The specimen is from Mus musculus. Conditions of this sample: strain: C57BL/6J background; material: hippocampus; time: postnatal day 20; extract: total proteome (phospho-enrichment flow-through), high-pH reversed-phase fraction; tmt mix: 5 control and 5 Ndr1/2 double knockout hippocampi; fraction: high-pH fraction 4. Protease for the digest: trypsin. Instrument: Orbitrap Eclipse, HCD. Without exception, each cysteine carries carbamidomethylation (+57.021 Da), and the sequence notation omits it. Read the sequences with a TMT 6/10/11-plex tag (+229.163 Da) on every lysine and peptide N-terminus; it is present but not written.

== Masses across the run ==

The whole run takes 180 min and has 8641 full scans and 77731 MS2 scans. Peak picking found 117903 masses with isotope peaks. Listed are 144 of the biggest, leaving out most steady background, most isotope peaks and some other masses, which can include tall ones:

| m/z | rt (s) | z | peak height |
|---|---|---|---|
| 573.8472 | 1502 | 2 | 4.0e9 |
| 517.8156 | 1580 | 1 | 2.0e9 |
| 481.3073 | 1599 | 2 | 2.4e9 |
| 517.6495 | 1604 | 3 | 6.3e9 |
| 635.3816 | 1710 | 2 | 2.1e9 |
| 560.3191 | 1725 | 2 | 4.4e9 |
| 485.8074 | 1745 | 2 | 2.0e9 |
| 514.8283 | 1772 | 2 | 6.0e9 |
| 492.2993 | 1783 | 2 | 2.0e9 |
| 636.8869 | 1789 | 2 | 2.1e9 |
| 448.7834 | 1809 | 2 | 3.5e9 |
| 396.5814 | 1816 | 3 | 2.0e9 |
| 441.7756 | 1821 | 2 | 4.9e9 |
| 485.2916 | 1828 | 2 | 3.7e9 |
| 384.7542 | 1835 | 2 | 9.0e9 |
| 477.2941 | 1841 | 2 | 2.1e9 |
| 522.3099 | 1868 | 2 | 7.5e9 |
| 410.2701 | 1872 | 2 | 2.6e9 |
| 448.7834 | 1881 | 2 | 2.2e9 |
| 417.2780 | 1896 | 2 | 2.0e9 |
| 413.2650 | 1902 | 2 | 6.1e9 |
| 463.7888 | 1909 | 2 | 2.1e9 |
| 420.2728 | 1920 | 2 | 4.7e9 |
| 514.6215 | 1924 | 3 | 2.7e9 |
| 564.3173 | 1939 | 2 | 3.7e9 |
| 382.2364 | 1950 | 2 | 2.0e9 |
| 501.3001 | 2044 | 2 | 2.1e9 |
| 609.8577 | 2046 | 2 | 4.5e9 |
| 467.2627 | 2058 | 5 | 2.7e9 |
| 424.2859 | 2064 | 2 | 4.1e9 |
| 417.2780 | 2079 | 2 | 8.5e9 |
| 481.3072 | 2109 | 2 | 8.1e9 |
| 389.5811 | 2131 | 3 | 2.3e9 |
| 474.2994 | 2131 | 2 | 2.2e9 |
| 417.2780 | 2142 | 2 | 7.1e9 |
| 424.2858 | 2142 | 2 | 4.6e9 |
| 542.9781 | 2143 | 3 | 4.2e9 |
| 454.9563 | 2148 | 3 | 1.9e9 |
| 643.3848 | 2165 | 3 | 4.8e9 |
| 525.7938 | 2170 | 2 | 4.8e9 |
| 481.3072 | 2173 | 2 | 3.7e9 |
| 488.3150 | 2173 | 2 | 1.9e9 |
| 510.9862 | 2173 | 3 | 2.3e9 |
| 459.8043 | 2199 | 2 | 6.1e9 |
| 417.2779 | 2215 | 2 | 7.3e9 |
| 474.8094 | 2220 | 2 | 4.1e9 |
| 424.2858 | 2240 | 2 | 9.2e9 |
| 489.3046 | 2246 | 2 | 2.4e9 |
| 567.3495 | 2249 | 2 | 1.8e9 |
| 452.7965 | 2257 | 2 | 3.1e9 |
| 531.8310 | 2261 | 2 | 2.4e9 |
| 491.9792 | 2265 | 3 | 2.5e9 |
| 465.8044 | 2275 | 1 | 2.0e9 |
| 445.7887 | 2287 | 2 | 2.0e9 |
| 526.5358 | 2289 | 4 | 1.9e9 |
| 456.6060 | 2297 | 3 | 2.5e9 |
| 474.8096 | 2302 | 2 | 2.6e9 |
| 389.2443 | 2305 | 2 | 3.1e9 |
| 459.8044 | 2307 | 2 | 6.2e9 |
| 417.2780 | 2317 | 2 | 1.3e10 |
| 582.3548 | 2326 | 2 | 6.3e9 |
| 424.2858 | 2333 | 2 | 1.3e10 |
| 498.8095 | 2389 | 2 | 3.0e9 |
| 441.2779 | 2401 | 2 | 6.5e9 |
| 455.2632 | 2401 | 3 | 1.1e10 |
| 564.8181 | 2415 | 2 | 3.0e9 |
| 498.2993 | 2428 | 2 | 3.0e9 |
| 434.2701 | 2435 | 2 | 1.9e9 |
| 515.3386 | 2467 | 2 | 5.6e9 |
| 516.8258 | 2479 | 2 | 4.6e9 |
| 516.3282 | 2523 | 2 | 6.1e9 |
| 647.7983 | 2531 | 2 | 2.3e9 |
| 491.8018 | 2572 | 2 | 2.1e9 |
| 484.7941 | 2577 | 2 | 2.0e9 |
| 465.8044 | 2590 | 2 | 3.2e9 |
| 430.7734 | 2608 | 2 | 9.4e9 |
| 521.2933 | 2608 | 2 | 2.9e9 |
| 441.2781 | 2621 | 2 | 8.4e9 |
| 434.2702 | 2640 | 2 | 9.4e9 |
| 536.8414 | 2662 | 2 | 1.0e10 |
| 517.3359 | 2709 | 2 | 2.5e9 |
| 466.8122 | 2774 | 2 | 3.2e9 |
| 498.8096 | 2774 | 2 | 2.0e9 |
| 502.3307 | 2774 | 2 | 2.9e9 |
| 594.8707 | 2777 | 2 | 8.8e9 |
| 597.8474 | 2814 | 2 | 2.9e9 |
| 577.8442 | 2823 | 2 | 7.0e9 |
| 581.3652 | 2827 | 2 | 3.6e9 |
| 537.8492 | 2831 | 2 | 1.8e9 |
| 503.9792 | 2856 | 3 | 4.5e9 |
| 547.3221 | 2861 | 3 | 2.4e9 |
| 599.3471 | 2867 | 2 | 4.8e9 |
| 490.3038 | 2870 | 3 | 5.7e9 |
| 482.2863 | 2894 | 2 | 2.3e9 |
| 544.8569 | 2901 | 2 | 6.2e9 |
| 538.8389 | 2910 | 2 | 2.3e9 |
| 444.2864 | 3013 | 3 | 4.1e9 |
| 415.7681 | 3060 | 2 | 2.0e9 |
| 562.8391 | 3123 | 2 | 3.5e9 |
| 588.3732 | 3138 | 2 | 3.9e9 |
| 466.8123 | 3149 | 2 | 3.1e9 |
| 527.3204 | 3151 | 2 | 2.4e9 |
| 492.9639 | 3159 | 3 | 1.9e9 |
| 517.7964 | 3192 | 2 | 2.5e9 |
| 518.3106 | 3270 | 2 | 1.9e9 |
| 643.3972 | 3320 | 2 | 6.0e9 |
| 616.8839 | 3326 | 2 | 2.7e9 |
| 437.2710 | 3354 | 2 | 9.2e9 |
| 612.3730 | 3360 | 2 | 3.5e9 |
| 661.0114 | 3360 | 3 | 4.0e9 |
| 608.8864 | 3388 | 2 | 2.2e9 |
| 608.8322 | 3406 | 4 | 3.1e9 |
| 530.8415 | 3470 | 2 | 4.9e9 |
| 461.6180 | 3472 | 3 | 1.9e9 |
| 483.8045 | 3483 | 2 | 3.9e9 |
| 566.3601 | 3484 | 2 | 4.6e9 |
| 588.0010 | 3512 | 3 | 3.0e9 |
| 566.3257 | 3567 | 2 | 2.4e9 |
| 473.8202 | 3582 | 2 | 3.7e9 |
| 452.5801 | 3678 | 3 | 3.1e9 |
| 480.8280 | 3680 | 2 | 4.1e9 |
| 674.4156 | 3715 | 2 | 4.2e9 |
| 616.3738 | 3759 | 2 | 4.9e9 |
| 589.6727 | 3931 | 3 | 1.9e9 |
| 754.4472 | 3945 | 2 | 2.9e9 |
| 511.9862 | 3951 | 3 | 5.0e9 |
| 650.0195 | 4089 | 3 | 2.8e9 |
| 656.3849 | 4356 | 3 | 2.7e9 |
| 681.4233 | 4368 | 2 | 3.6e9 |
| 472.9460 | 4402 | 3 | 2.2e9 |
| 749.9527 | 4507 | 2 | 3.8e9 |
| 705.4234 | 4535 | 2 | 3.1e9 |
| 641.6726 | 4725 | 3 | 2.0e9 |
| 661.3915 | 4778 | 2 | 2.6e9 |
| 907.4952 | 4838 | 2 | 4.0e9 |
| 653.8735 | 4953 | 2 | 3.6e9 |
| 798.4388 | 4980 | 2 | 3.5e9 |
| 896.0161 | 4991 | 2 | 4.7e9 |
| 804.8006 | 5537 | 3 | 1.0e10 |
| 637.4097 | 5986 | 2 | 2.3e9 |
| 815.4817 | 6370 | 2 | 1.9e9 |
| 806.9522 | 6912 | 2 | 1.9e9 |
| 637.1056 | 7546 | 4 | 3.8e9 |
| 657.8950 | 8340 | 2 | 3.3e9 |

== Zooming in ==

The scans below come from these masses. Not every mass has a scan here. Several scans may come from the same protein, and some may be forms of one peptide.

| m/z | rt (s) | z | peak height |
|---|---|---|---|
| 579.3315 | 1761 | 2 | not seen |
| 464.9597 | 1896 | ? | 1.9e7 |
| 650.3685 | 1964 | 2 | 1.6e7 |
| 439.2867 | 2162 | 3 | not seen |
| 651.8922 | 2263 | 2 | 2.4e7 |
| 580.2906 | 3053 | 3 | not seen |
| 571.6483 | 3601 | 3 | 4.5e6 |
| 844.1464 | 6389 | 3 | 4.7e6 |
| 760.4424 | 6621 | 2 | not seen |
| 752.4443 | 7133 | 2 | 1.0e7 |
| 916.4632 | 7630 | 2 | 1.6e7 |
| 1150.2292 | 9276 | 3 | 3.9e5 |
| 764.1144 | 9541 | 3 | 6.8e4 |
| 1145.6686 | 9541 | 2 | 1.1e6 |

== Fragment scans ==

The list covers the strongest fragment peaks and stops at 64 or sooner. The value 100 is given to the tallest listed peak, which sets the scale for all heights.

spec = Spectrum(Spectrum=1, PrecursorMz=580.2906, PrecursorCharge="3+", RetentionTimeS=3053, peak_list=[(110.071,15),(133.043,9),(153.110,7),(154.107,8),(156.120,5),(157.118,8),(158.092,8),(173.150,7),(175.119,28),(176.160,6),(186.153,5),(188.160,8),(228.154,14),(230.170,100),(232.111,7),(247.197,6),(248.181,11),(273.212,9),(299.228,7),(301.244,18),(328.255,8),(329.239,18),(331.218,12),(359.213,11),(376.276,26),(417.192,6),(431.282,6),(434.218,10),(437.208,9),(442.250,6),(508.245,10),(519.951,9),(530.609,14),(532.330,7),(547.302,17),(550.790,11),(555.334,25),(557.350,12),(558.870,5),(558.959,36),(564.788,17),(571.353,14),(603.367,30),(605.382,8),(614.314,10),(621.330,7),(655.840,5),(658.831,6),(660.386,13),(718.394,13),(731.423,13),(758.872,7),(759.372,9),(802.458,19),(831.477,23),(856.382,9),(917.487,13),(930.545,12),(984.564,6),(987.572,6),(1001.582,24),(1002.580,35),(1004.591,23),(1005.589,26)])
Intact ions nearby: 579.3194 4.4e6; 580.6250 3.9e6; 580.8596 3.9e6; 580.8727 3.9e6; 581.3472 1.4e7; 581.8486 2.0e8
Leading candidate: EM(+15.99)CRDAALLCVR 0.99
Peaks accounted for: [(133.043, "Imm-C(cam)"), (158.092, "y1-17"), (175.119, "y1"), (230.170, "whole tag"), (331.218, "a1"), (359.213, "b1"), (417.192, "y3-17"), (434.218, "y3"), (442.250, "b2-64"), (547.302, "y4"), (558.959, "parent-64(3+)"), (660.386, "y5"), (731.423, "y6"), (802.458, "y7"), (917.487, "y8")]

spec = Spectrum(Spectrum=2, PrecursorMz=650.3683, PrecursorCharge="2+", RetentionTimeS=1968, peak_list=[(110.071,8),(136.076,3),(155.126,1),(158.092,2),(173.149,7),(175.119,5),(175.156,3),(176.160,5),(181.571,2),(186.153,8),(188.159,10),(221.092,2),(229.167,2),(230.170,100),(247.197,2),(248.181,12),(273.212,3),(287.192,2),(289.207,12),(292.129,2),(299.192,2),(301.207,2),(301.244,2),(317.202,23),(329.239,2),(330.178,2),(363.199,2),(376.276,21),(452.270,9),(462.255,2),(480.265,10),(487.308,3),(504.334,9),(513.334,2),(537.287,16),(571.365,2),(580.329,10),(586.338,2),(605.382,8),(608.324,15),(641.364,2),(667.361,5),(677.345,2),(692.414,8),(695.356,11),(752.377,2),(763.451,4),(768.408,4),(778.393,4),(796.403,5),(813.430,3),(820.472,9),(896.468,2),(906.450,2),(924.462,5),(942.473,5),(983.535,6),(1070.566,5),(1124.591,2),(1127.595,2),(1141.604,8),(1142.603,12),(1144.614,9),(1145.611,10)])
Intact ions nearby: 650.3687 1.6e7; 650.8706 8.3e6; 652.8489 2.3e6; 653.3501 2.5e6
Leading candidate: SYGASTQK 0.99
Peaks accounted for: [(136.076, "Imm-Y"), (221.092, "int(YG)"), (230.170, "whole tag"), (289.207, "a1"), (292.129, "int(YGA)"), (317.202, "b1"), (376.276, "y1"), (452.270, "a2"), (462.255, "b2-18"), (480.265, "b2"), (487.308, "y2-17"), (504.334, "y2"), (537.287, "b3"), (580.329, "a4"), (605.382, "y3"), (608.324, "b4"), (641.364, "parent-18(2+)"), (667.361, "a5"), (677.345, "b5-18"), (692.414, "y4"), (695.356, "b5"), (763.451, "y5"), (768.408, "a6"), (778.393, "b6-18"), (796.403, "b6"), (820.472, "y6"), (896.468, "a7"), (906.450, "b7-18"), (924.462, "b7"), (983.535, "y7")]

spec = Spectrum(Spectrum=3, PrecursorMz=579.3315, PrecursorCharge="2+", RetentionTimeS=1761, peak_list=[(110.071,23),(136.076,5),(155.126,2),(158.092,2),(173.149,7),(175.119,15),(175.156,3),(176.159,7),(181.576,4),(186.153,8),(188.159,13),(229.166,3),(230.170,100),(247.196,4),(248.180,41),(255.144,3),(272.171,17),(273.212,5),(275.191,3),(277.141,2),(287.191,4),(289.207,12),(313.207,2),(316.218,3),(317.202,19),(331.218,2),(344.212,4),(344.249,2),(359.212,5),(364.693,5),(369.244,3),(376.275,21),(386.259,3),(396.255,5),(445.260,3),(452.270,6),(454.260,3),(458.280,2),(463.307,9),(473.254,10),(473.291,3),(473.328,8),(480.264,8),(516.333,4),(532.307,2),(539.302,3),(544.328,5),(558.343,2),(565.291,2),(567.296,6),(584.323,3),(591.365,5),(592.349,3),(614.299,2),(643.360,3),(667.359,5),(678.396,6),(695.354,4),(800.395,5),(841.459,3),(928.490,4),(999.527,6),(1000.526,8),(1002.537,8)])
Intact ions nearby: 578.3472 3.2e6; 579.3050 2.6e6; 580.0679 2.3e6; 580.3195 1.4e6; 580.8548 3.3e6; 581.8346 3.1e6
Leading candidate: no confident match

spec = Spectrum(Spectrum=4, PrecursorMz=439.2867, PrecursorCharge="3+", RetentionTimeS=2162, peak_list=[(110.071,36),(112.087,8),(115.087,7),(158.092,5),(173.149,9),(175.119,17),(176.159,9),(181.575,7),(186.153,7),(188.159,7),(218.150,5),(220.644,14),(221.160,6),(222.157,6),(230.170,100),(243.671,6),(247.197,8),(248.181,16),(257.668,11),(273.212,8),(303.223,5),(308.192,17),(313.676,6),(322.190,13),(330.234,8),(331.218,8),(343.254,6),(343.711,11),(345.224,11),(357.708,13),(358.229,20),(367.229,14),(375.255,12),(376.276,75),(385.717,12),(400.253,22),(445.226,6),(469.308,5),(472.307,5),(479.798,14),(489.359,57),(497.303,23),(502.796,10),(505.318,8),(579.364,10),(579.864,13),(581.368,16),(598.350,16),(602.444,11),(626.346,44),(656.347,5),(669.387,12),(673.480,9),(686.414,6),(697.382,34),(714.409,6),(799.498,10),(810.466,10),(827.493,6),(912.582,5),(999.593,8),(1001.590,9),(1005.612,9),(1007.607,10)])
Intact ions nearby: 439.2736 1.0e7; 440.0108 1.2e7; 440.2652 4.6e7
Leading candidate: QREAILK 0.99
Peaks accounted for: [(112.087, "Imm-R-17"), (230.170, "whole tag"), (257.668, "b2(2+)"), (313.676, "b3-17(2+)"), (322.190, "b3(2+)"), (330.234, "a1"), (357.708, "b4(2+)"), (358.229, "b1"), (376.276, "y1"), (489.359, "y2"), (497.303, "b2-17"), (602.444, "y3"), (626.346, "b3-17"), (673.480, "y4"), (686.414, "a4"), (697.382, "b4-17"), (714.409, "b4"), (799.498, "a5"), (810.466, "b5-17"), (827.493, "b5")]

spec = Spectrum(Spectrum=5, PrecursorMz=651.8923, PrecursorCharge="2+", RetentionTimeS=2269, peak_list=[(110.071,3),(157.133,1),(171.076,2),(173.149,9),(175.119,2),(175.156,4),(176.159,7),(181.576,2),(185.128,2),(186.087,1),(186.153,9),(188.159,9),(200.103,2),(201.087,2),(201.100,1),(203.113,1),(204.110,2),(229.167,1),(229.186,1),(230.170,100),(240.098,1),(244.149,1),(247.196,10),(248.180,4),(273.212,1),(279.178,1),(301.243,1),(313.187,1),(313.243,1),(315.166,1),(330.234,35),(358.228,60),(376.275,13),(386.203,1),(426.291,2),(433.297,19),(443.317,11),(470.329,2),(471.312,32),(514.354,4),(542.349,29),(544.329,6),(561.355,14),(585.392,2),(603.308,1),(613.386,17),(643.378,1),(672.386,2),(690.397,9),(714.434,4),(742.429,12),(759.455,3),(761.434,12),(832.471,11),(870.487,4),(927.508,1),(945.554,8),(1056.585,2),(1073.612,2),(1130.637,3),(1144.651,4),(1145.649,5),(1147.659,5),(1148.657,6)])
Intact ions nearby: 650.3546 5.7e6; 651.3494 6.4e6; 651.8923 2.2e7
Leading candidate: QLAAEQGK 0.99
Peaks accounted for: [(157.133, "int(LA-28)"), (185.128, "int(LA)"), (186.087, "int(QG)"), (201.087, "int(AE)"), (230.170, "whole tag"), (330.234, "a1"), (358.228, "b1"), (376.275, "y1"), (433.297, "y2"), (443.317, "a2"), (471.312, "b2"), (514.354, "a3"), (542.349, "b3"), (544.329, "y3-17"), (561.355, "y3"), (585.392, "a4"), (613.386, "b4"), (643.378, "parent-17(2+)"), (672.386, "y4-18"), (690.397, "y4"), (714.434, "a5"), (742.429, "b5"), (761.434, "y5"), (832.471, "y6"), (870.487, "b6"), (927.508, "b7"), (945.554, "y7")]

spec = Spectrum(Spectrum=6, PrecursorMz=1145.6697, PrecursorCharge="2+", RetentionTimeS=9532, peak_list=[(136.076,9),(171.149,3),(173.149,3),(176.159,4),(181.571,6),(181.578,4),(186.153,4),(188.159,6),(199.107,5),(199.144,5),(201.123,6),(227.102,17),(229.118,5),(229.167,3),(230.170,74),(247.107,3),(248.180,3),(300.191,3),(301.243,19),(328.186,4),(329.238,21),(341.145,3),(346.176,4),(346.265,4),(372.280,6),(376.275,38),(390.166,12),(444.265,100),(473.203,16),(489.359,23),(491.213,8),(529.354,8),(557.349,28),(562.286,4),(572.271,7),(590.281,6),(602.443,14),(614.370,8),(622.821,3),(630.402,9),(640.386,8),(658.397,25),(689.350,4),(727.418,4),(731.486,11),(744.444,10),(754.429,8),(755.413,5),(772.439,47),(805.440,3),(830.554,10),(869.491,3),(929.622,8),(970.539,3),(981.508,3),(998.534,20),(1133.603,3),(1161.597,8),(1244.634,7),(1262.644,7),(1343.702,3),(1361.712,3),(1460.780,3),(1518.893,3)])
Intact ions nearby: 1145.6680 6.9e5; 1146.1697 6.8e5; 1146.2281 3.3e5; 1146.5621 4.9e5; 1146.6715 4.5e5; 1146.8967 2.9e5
Leading candidate: VDLTNPEYTVVVEIIK 0.99
Peaks accounted for: [(136.076, "Imm-Y"), (171.149, "int(VV-28)"), (199.107, "int(PE-28)"), (199.144, "int(VV)"), (201.123, "int(TV)"), (227.102, "int(PE)"), (229.118, "int(DL)"), (230.170, "whole tag"), (300.191, "int(TVV)"), (301.243, "a1"), (328.186, "int(VVE)"), (329.238, "b1"), (341.145, "int(NPE)"), (376.275, "y1"), (390.166, "int(PEY)"), (444.265, "b2"), (489.359, "y2"), (491.213, "int(PEYT)"), (529.354, "a3"), (557.349, "b3"), (590.281, "int(PEYTV)"), (602.443, "y3"), (630.402, "a4"), (640.386, "b4-18"), (658.397, "b4"), (689.350, "int(PEYTVV)"), (731.486, "y4"), (744.444, "a5"), (754.429, "b5-18"), (755.413, "b5-17"), (772.439, "b5"), (830.554, "y5"), (869.491, "b6"), (929.622, "y6"), (970.539, "a7"), (981.508, "b7-17"), (998.534, "b7"), (1133.603, "a8"), (1161.597, "b8"), (1244.634, "b9-18"), (1262.644, "b9"), (1343.702, "b10-18"), (1361.712, "b10"), (1460.780, "b11"), (1518.893, "y11")]

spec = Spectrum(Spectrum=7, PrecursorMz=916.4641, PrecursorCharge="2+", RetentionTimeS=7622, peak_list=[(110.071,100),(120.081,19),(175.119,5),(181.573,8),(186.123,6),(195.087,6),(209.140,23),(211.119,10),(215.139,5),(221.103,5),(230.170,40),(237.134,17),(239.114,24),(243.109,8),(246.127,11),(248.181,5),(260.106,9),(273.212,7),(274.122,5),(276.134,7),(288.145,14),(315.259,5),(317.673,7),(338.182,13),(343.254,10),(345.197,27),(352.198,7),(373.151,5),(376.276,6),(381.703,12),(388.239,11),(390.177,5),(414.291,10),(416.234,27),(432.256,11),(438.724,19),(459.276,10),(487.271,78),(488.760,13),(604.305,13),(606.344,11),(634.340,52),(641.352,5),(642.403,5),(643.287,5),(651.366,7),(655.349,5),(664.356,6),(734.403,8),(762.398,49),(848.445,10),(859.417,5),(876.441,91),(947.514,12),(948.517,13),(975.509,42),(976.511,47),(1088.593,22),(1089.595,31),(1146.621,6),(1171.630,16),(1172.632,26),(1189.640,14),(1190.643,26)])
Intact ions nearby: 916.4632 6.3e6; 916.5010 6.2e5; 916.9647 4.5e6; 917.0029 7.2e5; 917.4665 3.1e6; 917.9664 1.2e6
Leading candidate: DAAFQNVLTHVCLD 0.99
Peaks accounted for: [(110.071, "Imm-H"), (120.081, "Imm-F"), (209.140, "int(HV-28)"), (211.119, "int(TH-28)"), (215.139, "int(LT)"), (221.103, "int(TH-18)"), (230.170, "whole tag"), (237.134, "int(HV)"), (239.114, "int(TH)"), (243.109, "int(QN)"), (246.127, "int(CL-28)"), (260.106, "int(VC)"), (274.122, "int(CL)"), (276.134, "int(FQ)"), (338.182, "int(THV)"), (345.197, "b1"), (352.198, "int(LTH)"), (388.239, "a2"), (390.177, "int(FQN)"), (416.234, "b2"), (459.276, "a3"), (487.271, "b3"), (606.344, "a4"), (634.340, "b4"), (643.287, "y5"), (734.403, "a5"), (762.398, "b5"), (848.445, "a6"), (859.417, "b6-17"), (876.441, "b6"), (947.514, "a7"), (948.517, "a7+i"), (975.509, "b7"), (976.511, "b7+i"), (1088.593, "b8"), (1171.630, "b9-18"), (1189.640, "b9")]

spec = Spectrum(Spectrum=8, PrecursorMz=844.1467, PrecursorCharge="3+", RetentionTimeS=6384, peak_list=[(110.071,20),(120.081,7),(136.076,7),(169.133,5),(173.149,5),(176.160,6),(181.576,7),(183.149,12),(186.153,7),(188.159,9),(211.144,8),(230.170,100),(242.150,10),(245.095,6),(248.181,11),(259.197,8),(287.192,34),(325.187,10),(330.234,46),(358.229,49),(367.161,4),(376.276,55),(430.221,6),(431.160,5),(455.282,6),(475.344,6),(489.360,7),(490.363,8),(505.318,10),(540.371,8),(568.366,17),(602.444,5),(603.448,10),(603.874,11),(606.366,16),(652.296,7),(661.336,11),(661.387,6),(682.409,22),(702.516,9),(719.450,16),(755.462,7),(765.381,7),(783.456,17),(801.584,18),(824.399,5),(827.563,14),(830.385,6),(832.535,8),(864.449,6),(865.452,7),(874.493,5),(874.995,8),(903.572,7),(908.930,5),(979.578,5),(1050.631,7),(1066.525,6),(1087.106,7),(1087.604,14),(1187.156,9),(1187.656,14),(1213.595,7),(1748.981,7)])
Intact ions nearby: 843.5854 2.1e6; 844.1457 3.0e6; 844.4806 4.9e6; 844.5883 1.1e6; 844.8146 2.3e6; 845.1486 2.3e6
Leading candidate: GAPLNTPVTEDRFAILTEK 0.99
Peaks accounted for: [(120.081, "Imm-F"), (183.149, "int(PL-28)"), (211.144, "int(PL)"), (230.170, "whole tag"), (259.197, "a1"), (287.192, "b1"), (325.187, "int(PLN)"), (330.234, "a2"), (358.229, "b2"), (376.276, "y1"), (455.282, "b3"), (505.318, "y2"), (540.371, "a4"), (568.366, "b4"), (603.874, "y8(2+)"), (606.366, "y3"), (661.387, "y9(2+)"), (682.409, "b5"), (719.450, "y4"), (755.462, "a6"), (783.456, "b6"), (832.535, "y5"), (874.493, "y13(2+)"), (874.995, "y13(2+)+i"), (903.572, "y6"), (979.578, "b8"), (1050.631, "y7"), (1087.106, "y17(2+)"), (1087.604, "y17(2+)+i")]

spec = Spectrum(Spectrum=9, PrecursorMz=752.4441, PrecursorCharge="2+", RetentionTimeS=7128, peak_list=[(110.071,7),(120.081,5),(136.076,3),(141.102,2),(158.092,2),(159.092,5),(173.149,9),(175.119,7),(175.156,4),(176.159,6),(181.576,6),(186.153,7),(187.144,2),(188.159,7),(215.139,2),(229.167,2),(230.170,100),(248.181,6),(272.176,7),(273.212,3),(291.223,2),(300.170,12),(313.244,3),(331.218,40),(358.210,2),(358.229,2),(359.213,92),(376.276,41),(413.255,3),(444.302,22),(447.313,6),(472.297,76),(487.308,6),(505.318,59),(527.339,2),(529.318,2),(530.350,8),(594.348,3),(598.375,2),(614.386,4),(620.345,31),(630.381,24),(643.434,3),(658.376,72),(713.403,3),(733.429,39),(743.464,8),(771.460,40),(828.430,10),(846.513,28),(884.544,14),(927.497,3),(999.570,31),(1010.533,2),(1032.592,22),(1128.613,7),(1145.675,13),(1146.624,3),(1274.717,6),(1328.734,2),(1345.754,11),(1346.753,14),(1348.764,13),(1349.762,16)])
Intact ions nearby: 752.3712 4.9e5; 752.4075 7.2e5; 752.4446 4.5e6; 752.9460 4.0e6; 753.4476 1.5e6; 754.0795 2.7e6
Leading candidate: ELWIIDEK 0.99
Peaks accounted for: [(159.092, "Imm-W"), (230.170, "whole tag"), (272.176, "int(LW-28)"), (300.170, "int(LW)"), (331.218, "a1"), (358.210, "y4-18(2+)"), (359.213, "b1"), (376.276, "y1"), (413.255, "int(LWI)"), (444.302, "a2"), (472.297, "b2"), (487.308, "y2-18"), (505.318, "y2"), (620.345, "y3"), (630.381, "a3"), (658.376, "b3"), (733.429, "y4"), (743.464, "a4"), (771.460, "b4"), (846.513, "y5"), (884.544, "b5"), (999.570, "b6"), (1032.592, "y6"), (1128.613, "b7"), (1145.675, "y7")]

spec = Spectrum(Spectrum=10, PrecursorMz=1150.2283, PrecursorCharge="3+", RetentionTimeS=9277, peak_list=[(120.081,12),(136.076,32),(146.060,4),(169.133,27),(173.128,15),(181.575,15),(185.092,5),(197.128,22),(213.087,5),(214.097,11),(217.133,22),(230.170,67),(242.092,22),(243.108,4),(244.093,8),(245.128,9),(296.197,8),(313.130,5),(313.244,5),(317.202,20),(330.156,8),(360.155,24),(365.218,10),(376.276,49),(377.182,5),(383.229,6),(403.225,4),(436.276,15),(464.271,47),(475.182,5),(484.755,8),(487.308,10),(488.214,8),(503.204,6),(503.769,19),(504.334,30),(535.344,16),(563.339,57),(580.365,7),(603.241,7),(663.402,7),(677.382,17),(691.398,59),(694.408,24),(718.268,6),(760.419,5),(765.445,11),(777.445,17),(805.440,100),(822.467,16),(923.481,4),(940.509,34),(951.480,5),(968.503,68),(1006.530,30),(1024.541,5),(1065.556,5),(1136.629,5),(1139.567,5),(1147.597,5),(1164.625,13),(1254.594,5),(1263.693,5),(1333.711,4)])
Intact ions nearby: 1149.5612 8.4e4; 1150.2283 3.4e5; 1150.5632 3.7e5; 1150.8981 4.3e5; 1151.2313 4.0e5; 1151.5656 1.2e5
Leading candidate: none found

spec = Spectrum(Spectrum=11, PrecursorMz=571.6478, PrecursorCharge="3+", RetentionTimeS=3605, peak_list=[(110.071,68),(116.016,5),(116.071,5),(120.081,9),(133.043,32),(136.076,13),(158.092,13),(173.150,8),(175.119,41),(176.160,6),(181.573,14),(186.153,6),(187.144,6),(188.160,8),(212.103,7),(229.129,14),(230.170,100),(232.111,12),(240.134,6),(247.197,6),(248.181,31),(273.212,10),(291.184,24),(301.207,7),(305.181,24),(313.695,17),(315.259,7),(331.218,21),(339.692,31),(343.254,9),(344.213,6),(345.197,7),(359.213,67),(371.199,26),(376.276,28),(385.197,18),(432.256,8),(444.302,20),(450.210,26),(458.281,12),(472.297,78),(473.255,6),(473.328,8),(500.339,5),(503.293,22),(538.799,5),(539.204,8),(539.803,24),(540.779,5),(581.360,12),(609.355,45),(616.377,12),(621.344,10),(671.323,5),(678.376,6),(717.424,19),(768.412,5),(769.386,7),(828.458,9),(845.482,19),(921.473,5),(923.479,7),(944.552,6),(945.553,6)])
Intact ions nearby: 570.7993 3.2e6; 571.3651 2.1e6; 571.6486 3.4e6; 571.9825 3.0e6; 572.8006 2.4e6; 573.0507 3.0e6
Leading candidate: EIHCVQTIASVAR 0.99
Peaks accounted for: [(110.071, "Imm-H"), (133.043, "Imm-C(cam)"), (158.092, "y1-17"), (175.119, "y1"), (229.129, "y2-17"), (230.170, "whole tag"), (305.181, "b3(2+)"), (331.218, "a1"), (359.213, "b1"), (385.197, "b4(2+)"), (432.256, "y4"), (444.302, "a2"), (472.297, "b2"), (503.293, "y5"), (581.360, "a3"), (609.355, "b3"), (616.377, "y6"), (717.424, "y7"), (769.386, "b4"), (828.458, "y8-17"), (845.482, "y8"), (944.552, "y9"), (945.553, "y9+i")]

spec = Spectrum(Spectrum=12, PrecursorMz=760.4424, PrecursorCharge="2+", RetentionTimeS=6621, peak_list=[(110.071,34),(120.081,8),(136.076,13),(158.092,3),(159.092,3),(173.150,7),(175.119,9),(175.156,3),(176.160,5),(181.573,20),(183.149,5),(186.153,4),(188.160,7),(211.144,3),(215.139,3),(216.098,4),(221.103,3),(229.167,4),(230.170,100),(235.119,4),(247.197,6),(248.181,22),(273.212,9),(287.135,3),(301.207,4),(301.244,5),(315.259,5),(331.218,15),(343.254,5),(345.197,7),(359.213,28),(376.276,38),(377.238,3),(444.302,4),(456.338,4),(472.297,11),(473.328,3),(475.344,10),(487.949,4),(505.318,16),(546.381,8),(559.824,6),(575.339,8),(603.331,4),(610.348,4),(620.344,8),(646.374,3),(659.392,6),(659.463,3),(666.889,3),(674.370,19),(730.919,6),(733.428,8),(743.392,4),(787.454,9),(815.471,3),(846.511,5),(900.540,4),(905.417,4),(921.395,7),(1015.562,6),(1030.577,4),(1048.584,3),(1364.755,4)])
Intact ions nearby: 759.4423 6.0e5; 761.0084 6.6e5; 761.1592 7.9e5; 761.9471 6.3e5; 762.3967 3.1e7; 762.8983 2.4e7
Relative to scan 9, the neutral mass is about 16.00 Da heavier. The peaks in common include scan 9's b1, b2, y1, y2, y3, y4 and y5. Shifted by that mass: scan 9's b3 to 674.370, b4 to 787.454, b5 to 900.540, b6 to 1015.562, y6 to 1048.584.
Leading candidate: ELW(+15.99)IIDEK 0.90
Peaks accounted for: [(159.092, "Imm-W"), (230.170, "whole tag"), (331.218, "a1"), (359.213, "b1"), (376.276, "y1"), (444.302, "a2"), (472.297, "b2"), (505.318, "y2"), (620.344, "y3"), (646.374, "a3"), (674.370, "b3"), (733.428, "y4"), (787.454, "b4"), (846.511, "y5"), (900.540, "b5"), (1015.562, "b6"), (1030.577, "y6-18"), (1048.584, "y6")]

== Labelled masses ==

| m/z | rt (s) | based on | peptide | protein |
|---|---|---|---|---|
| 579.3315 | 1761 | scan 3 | not assigned | - |
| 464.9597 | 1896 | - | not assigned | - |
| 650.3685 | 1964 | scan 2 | SYGASTQK | a variant or close relative of Tp53rkb |
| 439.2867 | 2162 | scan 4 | QREAILK | Atad1 |
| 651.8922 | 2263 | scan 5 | QLAAEQGK | Etfdh |
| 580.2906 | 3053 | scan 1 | EM(+15.99)CRDAALLCVR | Atad1 |
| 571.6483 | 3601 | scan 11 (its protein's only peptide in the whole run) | EIHCVQTIASVAR | Wdr24 (rests on one peptide) |
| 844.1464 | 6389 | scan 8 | GAPLNTPVTEDRFAILTEK | Etfdh |
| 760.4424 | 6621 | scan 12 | ELW(+15.99)IIDEK | Etfdh |
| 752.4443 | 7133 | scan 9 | ELWIIDEK | Etfdh |
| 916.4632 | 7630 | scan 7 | DAAFQNVLTHVCLD | Atad1 |
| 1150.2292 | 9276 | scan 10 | not assigned | - |
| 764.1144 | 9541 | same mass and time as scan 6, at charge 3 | VDLTNPEYTVVVEIIK | Thumpd1 |
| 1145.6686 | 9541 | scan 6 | VDLTNPEYTVVVEIIK | Thumpd1 |

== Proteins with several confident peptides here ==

- Scans 1, 4 and 7: 3 peptides of Outer mitochondrial transmembrane helix translocase (Atad1, Q9D5T0). These scans cover residues 264-270, 301-312 and 348-361 of its 361 residues.
- Scans 5, 8, 9 and 12: 3 peptides of Electron transfer flavoprotein-ubiquinone oxidoreductase, mitochondrial (Etfdh, Q921G7). These scans cover residues 88-95, 134-152 and 276-283 of its 616 residues.